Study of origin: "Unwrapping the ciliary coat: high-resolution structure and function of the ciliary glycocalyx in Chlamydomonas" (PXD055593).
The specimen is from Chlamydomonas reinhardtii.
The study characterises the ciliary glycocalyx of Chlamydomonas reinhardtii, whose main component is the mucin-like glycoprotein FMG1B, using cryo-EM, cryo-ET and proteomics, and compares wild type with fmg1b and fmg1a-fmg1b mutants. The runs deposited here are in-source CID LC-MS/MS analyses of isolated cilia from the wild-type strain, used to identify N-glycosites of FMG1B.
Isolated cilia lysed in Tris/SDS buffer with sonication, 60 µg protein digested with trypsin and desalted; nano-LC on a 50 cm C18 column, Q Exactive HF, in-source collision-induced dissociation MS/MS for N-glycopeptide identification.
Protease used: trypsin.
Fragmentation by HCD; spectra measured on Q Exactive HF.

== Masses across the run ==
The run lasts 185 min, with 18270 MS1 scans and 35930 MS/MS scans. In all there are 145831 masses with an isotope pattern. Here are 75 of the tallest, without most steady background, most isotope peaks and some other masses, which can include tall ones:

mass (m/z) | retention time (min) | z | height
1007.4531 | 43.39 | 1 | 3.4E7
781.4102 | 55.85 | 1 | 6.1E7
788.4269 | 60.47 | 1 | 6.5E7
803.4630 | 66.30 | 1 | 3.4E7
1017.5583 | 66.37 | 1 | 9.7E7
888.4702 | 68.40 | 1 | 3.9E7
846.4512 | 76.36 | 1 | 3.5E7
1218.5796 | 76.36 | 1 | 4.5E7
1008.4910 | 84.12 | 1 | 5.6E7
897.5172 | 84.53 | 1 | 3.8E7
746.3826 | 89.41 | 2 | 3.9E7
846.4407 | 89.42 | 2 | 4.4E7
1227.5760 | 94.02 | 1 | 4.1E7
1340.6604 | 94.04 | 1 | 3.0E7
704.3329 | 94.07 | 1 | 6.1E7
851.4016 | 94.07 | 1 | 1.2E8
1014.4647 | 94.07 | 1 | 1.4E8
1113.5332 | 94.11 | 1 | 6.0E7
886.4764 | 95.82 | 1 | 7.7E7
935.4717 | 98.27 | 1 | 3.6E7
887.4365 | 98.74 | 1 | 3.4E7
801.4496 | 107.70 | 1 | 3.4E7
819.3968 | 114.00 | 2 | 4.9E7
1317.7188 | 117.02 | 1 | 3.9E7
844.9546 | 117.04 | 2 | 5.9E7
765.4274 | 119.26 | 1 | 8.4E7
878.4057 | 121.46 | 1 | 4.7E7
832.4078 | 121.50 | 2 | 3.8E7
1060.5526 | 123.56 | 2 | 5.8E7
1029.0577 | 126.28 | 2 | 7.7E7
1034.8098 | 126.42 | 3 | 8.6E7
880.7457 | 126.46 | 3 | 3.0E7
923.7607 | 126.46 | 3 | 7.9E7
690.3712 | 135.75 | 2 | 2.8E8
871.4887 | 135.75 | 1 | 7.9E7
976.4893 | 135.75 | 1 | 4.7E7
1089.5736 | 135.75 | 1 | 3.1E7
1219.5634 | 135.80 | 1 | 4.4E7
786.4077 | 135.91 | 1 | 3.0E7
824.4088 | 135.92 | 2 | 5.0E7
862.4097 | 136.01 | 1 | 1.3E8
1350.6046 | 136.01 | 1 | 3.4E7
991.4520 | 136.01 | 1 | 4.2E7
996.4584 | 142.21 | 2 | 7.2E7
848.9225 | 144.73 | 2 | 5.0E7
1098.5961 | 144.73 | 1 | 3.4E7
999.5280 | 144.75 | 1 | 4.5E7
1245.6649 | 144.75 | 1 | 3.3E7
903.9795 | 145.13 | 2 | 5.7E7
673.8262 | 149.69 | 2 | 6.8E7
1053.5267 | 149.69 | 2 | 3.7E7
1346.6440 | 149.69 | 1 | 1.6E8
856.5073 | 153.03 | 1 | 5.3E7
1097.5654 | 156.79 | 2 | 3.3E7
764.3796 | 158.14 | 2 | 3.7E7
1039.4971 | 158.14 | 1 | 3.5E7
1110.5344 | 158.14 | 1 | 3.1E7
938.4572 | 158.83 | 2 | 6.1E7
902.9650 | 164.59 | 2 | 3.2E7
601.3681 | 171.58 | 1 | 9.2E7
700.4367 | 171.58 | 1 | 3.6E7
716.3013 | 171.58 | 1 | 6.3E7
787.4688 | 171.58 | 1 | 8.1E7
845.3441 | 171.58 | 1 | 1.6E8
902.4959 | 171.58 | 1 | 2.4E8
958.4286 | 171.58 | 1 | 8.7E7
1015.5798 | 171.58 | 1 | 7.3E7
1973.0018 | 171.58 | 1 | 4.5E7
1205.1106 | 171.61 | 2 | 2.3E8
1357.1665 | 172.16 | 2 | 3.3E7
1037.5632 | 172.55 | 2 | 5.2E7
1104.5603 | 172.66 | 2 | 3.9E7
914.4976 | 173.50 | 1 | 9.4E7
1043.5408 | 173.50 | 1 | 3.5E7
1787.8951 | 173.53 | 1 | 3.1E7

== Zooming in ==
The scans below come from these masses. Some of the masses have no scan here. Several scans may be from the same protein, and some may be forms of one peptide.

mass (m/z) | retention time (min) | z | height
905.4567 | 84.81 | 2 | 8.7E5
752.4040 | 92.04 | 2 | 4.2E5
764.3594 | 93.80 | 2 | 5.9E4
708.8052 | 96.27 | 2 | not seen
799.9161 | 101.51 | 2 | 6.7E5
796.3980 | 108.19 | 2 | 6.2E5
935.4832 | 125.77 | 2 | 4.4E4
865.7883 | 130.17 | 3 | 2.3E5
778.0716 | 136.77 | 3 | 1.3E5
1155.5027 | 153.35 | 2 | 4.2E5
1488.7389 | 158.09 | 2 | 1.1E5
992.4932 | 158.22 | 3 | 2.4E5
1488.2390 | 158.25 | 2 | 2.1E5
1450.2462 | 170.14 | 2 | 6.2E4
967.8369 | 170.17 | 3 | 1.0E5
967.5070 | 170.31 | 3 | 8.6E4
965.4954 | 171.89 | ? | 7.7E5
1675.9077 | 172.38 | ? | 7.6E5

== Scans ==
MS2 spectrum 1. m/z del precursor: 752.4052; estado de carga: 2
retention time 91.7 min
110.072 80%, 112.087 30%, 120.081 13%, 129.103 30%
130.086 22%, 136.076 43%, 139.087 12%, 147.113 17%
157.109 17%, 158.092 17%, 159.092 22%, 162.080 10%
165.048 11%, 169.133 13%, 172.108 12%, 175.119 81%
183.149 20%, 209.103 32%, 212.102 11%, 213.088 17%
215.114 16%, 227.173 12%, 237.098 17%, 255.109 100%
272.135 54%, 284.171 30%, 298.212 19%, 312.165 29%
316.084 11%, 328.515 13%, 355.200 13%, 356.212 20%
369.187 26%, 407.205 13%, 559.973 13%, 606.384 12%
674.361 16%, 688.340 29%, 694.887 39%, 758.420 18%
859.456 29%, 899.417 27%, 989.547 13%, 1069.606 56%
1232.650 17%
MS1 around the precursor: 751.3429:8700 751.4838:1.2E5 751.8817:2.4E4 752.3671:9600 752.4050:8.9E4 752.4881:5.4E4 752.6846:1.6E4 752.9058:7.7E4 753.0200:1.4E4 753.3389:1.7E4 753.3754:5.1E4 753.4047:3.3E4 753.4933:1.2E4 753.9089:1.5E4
Match: DRYPLTASLTGPGR [probable]
From: Uncharacterized protein (CHLRE_13g567363v5, A0A2K3CZD8)
What each peak is:
- 112.087: R-NH3 immonium
- 136.076: Y immonium
- 157.109: y1-H2O+
- 158.092: y1-NH3+
- 175.119: y1+
- 212.102: internal GPG
- 215.114: y2-NH3+
- 255.109: b2-NH3+
- 272.135: b2+
- 312.165: y3-NH3+
- 369.187: y4-NH3+
- 407.205: a3+
- 694.887: y13++
- 758.420: y8+
- 859.456: y9+
- 1069.606: y11+
- 1232.650: y12+

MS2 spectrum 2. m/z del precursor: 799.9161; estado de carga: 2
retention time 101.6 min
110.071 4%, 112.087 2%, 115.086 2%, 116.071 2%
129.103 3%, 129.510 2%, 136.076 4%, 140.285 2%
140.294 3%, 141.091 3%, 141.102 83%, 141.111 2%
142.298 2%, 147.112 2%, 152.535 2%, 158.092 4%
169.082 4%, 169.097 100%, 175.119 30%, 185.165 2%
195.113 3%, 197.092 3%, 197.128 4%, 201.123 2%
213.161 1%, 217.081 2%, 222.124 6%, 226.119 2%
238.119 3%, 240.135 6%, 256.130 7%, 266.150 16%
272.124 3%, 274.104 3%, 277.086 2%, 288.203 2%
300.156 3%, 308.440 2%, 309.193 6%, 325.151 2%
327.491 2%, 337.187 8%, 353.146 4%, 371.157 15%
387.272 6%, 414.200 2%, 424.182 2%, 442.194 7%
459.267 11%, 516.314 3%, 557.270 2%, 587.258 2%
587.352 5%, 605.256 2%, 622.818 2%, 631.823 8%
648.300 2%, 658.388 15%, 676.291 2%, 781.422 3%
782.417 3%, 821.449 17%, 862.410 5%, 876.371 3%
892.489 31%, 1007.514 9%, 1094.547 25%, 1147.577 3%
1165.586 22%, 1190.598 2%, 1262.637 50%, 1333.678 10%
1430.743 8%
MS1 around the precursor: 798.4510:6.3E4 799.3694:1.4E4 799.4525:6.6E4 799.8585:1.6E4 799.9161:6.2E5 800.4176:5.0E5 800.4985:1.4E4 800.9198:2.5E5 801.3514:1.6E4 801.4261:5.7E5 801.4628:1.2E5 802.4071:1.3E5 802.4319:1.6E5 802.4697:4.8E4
Match: PAPAPASDAYAAEVIR [probable]
What each peak is:
- 112.087: R-NH3 immonium
- 136.076: Y immonium
- 141.102: a2+
- 158.092: y1-NH3+
- 169.097: b2+
- 175.119: y1+
- 185.165: internal VI-CO
- 213.161: internal VI
- 238.119: internal PAS-H2O
- 240.135: internal APA
- 256.130: internal PAS
- 266.150: b3+
- 272.124: internal AAE
- 274.104: internal ASD
- 288.203: y2+
- 300.156: internal AEV
- 309.193: a4+
- 337.187: b4+
- 371.157: internal PASD
- 387.272: y3+
- 442.194: internal PASDA
- 516.314: y4+
- 587.352: y5+
- 605.256: internal PASDAY
- 622.818: y12-H2O++
- 631.823: y12++
- 658.388: y6+
- 821.449: y7+
- 892.489: y8+
- 1007.514: y9+
- 1094.547: y10+
- 1147.577: y11-H2O+
- 1165.586: y11+
- 1262.637: y12+
- 1333.678: y13+

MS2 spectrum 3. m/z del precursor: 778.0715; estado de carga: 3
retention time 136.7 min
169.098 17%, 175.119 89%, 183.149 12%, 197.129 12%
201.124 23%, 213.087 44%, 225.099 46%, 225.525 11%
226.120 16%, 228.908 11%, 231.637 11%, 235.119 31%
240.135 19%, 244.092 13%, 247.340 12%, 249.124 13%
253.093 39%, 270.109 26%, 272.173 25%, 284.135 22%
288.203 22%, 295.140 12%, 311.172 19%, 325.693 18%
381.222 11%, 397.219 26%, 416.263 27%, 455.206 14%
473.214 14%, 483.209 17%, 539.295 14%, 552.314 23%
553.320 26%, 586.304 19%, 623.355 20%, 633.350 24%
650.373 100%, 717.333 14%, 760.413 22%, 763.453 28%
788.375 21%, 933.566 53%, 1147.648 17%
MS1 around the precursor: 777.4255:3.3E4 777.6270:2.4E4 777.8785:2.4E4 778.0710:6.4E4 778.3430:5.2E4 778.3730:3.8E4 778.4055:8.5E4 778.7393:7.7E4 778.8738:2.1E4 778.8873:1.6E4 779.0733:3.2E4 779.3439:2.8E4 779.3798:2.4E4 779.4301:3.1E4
Match: HSFTLMAAGDGPDVGLLPHQLR [confident]
From: Uncharacterized protein (CHLRE_13g567363v5, A0A2K3CZD8)
What each peak is:
- 175.119: y1+
- 213.087: internal PD
- 225.099: b2+
- 235.119: internal PH
- 244.092: internal AGD
- 249.124: internal FT
- 270.109: internal DGP
- 288.203: y2+
- 325.693: y5++
- 416.263: y3+
- 455.206: b4-H2O+
- 473.214: b4+
- 553.320: y4+
- 586.304: b5+
- 633.350: y5-NH3+
- 650.373: y5+
- 717.333: b6+
- 763.453: y6+
- 788.375: b7+
- 933.566: y8+
- 1147.648: y10+

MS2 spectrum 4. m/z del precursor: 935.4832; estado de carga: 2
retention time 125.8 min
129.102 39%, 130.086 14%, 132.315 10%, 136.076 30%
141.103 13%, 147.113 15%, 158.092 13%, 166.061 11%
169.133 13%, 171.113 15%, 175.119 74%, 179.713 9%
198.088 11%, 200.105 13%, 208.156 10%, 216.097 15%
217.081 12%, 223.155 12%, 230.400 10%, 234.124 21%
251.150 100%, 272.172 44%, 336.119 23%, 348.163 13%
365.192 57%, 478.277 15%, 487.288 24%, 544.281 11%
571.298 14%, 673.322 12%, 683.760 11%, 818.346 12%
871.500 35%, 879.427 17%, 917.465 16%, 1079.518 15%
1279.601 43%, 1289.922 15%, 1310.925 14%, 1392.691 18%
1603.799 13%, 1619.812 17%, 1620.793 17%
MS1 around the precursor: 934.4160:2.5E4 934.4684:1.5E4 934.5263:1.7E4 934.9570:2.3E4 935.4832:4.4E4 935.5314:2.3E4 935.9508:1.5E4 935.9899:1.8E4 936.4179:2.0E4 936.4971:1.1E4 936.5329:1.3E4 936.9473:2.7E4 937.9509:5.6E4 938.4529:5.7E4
Match: LHNLIAEAEAAEAQAYR [probable]
From: Tetratricopeptide repeat protein 29 (p44, A9ZPM1)
What each peak is:
- 136.076: Y immonium
- 158.092: y1-NH3+
- 175.119: y1+
- 223.155: a2+
- 251.150: b2+
- 348.163: b3-NH3+
- 365.192: b3+
- 478.277: b4+
- 879.427: y8+
- 1079.518: y10+
- 1279.601: y12+
- 1392.691: y13+
- 1619.812: y15+

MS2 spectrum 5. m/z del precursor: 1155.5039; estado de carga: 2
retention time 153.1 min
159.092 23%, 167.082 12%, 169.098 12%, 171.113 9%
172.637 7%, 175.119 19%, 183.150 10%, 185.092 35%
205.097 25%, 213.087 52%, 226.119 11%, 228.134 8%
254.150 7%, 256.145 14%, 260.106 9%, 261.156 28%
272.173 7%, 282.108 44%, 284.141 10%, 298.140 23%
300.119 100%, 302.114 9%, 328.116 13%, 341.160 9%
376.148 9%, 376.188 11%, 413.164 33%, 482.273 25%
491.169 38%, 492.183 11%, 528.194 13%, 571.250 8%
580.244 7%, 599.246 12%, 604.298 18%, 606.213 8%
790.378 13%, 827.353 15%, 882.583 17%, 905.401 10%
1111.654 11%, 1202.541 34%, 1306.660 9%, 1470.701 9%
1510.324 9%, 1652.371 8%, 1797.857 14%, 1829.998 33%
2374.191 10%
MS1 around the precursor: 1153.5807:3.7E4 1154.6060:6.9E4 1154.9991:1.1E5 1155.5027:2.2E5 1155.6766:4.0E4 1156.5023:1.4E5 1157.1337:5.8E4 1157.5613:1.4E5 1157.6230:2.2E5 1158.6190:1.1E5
Match: FGLPSDPDYDPAEDWLDDNK isolated at M+1 [probable]
From: Uncharacterized protein (CHLRE_11g479550v5, A0A2K3D8K9)
What each peak is:
- 159.092: W immonium
- 205.097: b2+
- 261.156: y2+
- 376.188: y3+
- 604.298: y5+
- 790.378: y6+
- 905.401: y7+
- 1202.541: y10+

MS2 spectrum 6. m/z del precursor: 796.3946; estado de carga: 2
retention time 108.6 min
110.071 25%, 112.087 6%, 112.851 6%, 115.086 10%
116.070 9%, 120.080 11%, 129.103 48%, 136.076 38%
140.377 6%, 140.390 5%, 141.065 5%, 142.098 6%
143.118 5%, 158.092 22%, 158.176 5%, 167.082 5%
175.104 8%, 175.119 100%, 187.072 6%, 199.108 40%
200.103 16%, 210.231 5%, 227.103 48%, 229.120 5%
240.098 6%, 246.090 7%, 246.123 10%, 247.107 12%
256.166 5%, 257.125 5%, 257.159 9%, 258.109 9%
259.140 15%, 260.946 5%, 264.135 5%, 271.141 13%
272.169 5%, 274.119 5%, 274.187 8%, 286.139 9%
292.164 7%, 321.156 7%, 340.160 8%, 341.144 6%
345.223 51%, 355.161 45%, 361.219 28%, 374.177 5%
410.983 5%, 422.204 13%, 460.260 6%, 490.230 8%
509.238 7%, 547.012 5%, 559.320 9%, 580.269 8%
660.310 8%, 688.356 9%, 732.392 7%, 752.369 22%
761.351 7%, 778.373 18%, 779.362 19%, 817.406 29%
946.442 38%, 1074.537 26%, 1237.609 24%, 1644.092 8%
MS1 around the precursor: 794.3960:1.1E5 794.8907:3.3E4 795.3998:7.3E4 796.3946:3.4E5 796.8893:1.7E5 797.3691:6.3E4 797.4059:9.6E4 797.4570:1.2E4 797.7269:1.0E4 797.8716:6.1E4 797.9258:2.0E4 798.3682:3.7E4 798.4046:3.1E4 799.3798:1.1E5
Match: PEQYKEEEVDAVR [confident]
From: Cytoplasmic dynein 2 light intermediate chain 1 (D1BLIC, Q7XA07)
What each peak is:
- 112.087: R-NH3 immonium
- 136.076: Y immonium
- 158.092: y1-NH3+
- 175.119: y1+
- 187.072: internal DA
- 199.108: a2+
- 227.103: b2+
- 229.120: internal EV
- 240.098: internal EQ-H2O
- 257.159: y2-NH3+
- 258.109: internal EQ
- 274.187: y2+
- 286.139: internal VDA
- 292.164: internal YK
- 345.223: y3+
- 355.161: b3+
- 559.320: y5+
- 688.356: y6+
- 817.406: y7+
- 946.442: y8+
- 1074.537: y9+
- 1237.609: y10+

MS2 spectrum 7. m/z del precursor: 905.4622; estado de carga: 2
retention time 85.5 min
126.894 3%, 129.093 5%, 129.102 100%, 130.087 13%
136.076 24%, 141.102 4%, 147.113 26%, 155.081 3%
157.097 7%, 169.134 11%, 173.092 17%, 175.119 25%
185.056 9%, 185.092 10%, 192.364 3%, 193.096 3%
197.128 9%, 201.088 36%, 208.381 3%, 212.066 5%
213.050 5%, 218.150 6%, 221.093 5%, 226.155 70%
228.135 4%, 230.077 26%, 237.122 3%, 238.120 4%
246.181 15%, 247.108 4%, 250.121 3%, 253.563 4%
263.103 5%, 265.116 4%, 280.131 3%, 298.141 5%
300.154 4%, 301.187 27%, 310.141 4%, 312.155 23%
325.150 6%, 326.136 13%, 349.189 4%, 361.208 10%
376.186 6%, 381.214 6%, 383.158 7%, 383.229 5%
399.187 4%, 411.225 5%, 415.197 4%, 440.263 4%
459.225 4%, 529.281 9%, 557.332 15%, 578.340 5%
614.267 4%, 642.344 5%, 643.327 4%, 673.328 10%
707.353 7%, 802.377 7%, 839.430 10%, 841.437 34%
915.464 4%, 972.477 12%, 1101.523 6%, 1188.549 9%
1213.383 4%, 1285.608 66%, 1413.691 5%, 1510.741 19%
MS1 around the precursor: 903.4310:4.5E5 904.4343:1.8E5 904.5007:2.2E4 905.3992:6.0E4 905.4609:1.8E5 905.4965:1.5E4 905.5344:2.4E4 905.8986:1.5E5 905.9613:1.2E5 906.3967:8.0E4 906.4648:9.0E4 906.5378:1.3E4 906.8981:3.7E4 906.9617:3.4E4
Match: AEVPKPSEGIEYTYAR [confident]
From: Cytoplasmic dynein 2 light intermediate chain 1 (D1BLIC, Q7XA07)
What each peak is:
- 136.076: Y immonium
- 173.092: a2+
- 175.119: y1+
- 201.088: b2+
- 300.154: b3+
- 673.328: y5+
- 707.353: y12++
- 802.377: y6+
- 915.464: y7+
- 972.477: y8+
- 1101.523: y9+
- 1188.549: y10+
- 1285.608: y11+
- 1413.691: y12+
- 1510.741: y13+

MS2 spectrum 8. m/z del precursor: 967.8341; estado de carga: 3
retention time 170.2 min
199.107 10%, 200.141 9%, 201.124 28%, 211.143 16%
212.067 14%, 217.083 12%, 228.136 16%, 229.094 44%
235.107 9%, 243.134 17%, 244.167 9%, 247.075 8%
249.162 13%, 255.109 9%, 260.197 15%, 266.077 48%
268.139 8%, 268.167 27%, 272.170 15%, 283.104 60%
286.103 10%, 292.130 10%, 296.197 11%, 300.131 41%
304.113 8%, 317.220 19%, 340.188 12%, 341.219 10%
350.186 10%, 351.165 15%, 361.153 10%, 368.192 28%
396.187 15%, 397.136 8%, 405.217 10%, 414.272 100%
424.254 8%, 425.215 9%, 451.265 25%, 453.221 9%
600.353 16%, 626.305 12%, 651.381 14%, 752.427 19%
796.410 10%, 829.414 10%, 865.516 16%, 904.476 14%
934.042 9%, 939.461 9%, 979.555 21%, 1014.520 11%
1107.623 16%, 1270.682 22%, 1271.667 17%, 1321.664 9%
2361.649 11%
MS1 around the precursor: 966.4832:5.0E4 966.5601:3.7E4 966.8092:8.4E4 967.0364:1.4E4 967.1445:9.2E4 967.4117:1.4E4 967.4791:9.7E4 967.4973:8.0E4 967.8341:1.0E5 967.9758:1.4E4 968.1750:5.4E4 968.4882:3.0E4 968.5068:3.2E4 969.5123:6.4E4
Match: LSLASDNQLALESDTAYQNLTTVYLR isolated at M+2 [likely] / LSLASDN[Deamidated]QLALESDTAYQNLTTVYLR isolated at M+1 [unlikely]
The 1 Da shift has two readings: isotope or deamidation.
From: Tetratricopeptide repeat protein 29 (p44, A9ZPM1)
What each peak is for the first candidate:
- 201.124: b2+
- 296.197: b3-H2O+
- 424.254: y7-H2O++
- 451.265: y3+
- 651.381: y5+
- 752.427: y6+
- 829.414: b8+
- 865.516: y7+
- 979.555: y8+
- 1107.623: y9+
- 1270.682: y10+

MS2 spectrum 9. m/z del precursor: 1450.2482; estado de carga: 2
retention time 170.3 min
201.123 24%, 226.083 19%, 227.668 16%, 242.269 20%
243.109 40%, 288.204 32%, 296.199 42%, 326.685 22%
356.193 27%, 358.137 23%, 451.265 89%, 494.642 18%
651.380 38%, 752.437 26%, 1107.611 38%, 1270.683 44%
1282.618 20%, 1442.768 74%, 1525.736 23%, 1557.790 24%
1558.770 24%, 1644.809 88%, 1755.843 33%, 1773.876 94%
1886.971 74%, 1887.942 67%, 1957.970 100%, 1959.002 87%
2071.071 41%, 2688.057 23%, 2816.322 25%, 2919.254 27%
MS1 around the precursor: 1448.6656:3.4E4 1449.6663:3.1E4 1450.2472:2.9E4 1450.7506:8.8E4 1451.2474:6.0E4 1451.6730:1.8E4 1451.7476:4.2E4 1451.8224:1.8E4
Match: LSLASDNQLALESDTAYQNLTTVYLR [confident]
From: Tetratricopeptide repeat protein 29 (p44, A9ZPM1)
What each peak is:
- 201.123: b2+
- 243.109: internal NQ
- 288.204: y2+
- 296.199: b3-H2O+
- 356.193: internal NQL
- 358.137: internal DNQ
- 451.265: y3+
- 651.380: y5+
- 752.437: y6+
- 1107.611: y9+
- 1270.683: y10+
- 1442.768: y12+
- 1557.790: y13+
- 1558.770: b15+
- 1644.809: y14+
- 1755.843: y15-H2O+
- 1773.876: y15+
- 1886.971: y16+
- 1957.970: y17+
- 2071.071: y18+

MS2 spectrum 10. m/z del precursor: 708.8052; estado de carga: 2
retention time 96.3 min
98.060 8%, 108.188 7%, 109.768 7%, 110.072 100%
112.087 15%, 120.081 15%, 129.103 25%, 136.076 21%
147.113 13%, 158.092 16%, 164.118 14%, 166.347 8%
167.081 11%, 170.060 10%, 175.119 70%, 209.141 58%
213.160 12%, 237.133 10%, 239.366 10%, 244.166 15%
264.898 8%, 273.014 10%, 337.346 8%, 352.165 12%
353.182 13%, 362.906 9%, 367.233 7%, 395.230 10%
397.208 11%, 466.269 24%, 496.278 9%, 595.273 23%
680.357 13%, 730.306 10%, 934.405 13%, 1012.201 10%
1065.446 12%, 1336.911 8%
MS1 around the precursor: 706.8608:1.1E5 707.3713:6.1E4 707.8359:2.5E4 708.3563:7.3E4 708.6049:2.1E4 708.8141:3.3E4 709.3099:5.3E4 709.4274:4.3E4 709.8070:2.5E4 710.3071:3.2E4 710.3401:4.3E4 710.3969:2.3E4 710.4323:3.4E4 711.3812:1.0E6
Match: HVDMPMTEWDR [likely]
From: Uncharacterized protein (CHLRE_11g479550v5, A0A2K3D8K9), if the peptide is right
What each peak is:
- 110.072: H immonium
- 112.087: R-NH3 immonium
- 158.092: y1-NH3+
- 175.119: y1+
- 209.141: a2+
- 237.133: b2+
- 934.405: y7+
- 1065.446: y8+

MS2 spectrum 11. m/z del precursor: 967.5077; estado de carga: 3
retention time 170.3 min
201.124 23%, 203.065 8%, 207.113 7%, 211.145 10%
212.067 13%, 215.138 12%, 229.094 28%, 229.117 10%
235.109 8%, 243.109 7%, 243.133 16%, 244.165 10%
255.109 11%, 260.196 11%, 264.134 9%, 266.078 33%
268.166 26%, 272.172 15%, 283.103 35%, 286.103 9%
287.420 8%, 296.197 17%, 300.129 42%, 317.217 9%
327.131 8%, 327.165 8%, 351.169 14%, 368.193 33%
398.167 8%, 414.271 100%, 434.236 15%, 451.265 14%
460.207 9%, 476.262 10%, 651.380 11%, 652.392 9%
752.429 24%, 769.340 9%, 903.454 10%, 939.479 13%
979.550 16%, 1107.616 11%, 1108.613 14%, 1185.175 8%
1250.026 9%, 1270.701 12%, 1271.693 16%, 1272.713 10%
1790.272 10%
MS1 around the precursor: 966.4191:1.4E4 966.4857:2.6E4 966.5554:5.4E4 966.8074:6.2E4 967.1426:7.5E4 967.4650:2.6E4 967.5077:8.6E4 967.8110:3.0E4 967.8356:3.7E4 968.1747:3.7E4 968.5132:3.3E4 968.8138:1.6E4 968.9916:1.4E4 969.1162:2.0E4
Match: LSLASDNQLALESDTAYQNLTTVYLR isolated at M+1 [likely] / LSLASDN[Deamidated]QLALESDTAYQNLTTVYLR [unlikely]
The 1 Da shift has two readings: isotope or deamidation.
From: Tetratricopeptide repeat protein 29 (p44, A9ZPM1)
What each peak is for the first candidate:
- 201.124: b2+
- 296.197: b3-H2O+
- 434.236: y3-NH3+
- 451.265: y3+
- 651.380: y5+
- 752.429: y6+
- 979.550: y8+
- 1107.616: y9+
- 1108.613: b11-H2O+

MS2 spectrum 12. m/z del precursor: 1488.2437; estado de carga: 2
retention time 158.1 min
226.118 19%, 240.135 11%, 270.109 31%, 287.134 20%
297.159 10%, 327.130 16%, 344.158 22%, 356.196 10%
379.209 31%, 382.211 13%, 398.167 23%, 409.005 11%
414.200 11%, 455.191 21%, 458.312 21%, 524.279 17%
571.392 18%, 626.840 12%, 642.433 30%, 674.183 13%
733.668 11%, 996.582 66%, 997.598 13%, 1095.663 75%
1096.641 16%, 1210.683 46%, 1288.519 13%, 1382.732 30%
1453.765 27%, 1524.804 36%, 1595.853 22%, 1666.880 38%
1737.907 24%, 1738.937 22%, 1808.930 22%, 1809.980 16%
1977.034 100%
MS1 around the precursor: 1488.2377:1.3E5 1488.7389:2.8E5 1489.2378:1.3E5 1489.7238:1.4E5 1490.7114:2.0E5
Match: MAGGEVGPDGQPAAAAAAAGDDVPQEALGLLR [probable]
From: Tetratricopeptide repeat protein 29 (p44, A9ZPM1)
What each peak is:
- 226.118: internal QP
- 240.135: internal PAA
- 270.109: internal GPD
- 297.159: internal QPA
- 327.130: internal GPDG
- 382.211: internal PAAAA
- 398.167: internal PDGQ
- 458.312: y4+
- 571.392: y5+
- 642.433: y6+
- 996.582: y9+
- 1095.663: y10+
- 1210.683: y11+
- 1382.732: y13+
- 1453.765: y14+
- 1524.804: y15+
- 1595.853: y16+
- 1666.880: y17+
- 1737.907: y18+
- 1808.930: y19+
- 1977.034: y21+

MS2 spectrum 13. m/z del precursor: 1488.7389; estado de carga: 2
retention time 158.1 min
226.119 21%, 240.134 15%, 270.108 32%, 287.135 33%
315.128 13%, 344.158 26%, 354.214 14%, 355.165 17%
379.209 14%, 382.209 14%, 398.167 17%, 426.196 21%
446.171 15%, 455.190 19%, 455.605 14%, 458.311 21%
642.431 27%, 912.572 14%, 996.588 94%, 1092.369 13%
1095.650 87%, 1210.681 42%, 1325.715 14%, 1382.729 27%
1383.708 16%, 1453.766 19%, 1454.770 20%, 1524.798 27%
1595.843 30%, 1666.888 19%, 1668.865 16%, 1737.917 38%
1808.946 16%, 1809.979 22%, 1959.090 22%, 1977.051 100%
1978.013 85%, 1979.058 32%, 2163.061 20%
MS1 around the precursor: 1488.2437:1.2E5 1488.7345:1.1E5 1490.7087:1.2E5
Match: MAGGEVGPDGQPAAAAAAAGDDVPQEALGLLR isolated at M+1 [probable]
From: Tetratricopeptide repeat protein 29 (p44, A9ZPM1)
What each peak is:
- 226.119: internal QP
- 240.134: internal PAA
- 270.108: internal GPD
- 315.128: internal AGGE
- 355.165: internal PQE
- 382.209: internal PAAAA
- 398.167: internal PDGQ
- 426.196: internal PQEA
- 446.171: b5+
- 458.311: y4+
- 642.431: y6+
- 996.588: y9+
- 1095.650: y10+
- 1210.681: y11+
- 1325.715: y12+
- 1382.729: y13+
- 1453.766: y14+
- 1454.770: y14+ isotope
- 1524.798: y15+
- 1595.843: y16+
- 1666.888: y17+
- 1737.917: y18+
- 1808.946: y19+
- 1977.051: y21+

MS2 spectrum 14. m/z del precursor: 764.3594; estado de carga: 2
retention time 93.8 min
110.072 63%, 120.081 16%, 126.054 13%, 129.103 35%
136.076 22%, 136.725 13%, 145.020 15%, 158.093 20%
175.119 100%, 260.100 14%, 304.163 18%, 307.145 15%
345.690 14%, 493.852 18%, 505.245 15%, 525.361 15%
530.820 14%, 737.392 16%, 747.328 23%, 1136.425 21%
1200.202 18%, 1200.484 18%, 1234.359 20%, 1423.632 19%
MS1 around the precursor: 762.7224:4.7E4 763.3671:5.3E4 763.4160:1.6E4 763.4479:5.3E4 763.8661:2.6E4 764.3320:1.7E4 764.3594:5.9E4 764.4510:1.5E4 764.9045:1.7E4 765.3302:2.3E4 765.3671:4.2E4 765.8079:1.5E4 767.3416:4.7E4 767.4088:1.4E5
Match: unknown

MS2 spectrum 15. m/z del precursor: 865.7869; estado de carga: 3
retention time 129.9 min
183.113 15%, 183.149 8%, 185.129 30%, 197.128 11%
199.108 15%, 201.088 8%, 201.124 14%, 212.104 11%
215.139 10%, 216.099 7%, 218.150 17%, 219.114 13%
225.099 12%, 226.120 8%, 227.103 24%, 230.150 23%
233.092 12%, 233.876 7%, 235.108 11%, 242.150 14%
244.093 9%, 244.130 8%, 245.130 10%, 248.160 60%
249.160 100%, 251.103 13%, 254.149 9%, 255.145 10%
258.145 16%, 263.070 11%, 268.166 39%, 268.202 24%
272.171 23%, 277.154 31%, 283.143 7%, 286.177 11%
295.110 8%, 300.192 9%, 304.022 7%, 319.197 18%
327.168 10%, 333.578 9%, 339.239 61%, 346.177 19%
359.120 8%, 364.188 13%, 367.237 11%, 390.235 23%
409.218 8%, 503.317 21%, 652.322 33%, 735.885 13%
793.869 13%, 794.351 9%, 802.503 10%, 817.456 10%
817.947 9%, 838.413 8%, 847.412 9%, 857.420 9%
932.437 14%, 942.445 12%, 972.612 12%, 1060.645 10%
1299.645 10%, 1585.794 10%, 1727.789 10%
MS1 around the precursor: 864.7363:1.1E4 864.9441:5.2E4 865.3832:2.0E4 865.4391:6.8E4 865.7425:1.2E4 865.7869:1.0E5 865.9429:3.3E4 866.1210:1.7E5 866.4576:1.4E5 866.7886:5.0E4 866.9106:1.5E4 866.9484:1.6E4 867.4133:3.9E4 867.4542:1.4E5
Match: LYSANEDKDTVYHSGISLVIAATK [probable]
From: Cytoplasmic dynein 2 light intermediate chain 1 (D1BLIC, Q7XA07)
What each peak is:
- 226.120: internal AAT-H2O
- 230.150: y2-H2O+
- 244.130: internal AAT
- 248.160: y2+
- 249.160: a2+
- 258.145: internal SGI
- 277.154: b2+
- 300.192: internal SLV
- 319.197: y3+
- 346.177: b3-H2O+
- 359.120: internal NED
- 364.188: b3+
- 390.235: y4+
- 503.317: y5+
- 802.503: y8+
- 972.612: y10+

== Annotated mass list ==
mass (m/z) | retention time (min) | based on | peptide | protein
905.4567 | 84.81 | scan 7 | AEVPKPSEGIEYTYAR | D1BLIC
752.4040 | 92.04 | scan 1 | DRYPLTASLTGPGR | Uncharacterized protein (A0A2K3CZD8)
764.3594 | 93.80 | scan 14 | unknown | -
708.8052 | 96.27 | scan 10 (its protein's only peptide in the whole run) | HVDMPMTEWDR (uncertain) | Uncharacterized protein (A0A2K3D8K9), if the peptide is right (rests on one peptide)
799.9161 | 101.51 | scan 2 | PAPAPASDAYAAEVIR | -
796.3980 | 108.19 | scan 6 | PEQYKEEEVDAVR | D1BLIC
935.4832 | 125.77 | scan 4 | LHNLIAEAEAAEAQAYR | p44
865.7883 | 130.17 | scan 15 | LYSANEDKDTVYHSGISLVIAATK | D1BLIC
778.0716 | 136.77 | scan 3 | HSFTLMAAGDGPDVGLLPHQLR | Uncharacterized protein (A0A2K3CZD8)
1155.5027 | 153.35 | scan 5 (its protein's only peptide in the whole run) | FGLPSDPDYDPAEDWLDDNK isolated at M+1 | Uncharacterized protein (A0A2K3D8K9) (rests on one peptide)
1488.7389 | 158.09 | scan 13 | MAGGEVGPDGQPAAAAAAAGDDVPQEALGLLR isolated at M+1 | p44
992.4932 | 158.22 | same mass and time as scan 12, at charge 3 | MAGGEVGPDGQPAAAAAAAGDDVPQEALGLLR | p44
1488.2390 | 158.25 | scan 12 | MAGGEVGPDGQPAAAAAAAGDDVPQEALGLLR | p44
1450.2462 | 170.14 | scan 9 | LSLASDNQLALESDTAYQNLTTVYLR | p44
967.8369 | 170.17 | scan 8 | LSLASDNQLALESDTAYQNLTTVYLR isolated at M+2 (uncertain) | p44
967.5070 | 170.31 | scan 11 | LSLASDNQLALESDTAYQNLTTVYLR isolated at M+1 (uncertain) | p44
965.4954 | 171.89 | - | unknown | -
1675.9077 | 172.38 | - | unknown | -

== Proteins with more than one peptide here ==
- Scans 1 and 3: 2 peptides of Uncharacterized protein (CHLRE_13g567363v5, A0A2K3CZD8). These scans cover residues 76-89 and 287-308 of its 490 residues.
- Scans 4, 8, 9, 11, 12 and 13: 3 peptides of Tetratricopeptide repeat protein 29 (p44, A9ZPM1). These scans cover residues 35-51, 85-116 and 202-227 of its 423 residues.
- Scans 6, 7 and 15: 3 peptides of Cytoplasmic dynein 2 light intermediate chain 1 (D1BLIC, Q7XA07). These scans cover residues 66-81, 180-203 and 345-357 of its 427 residues.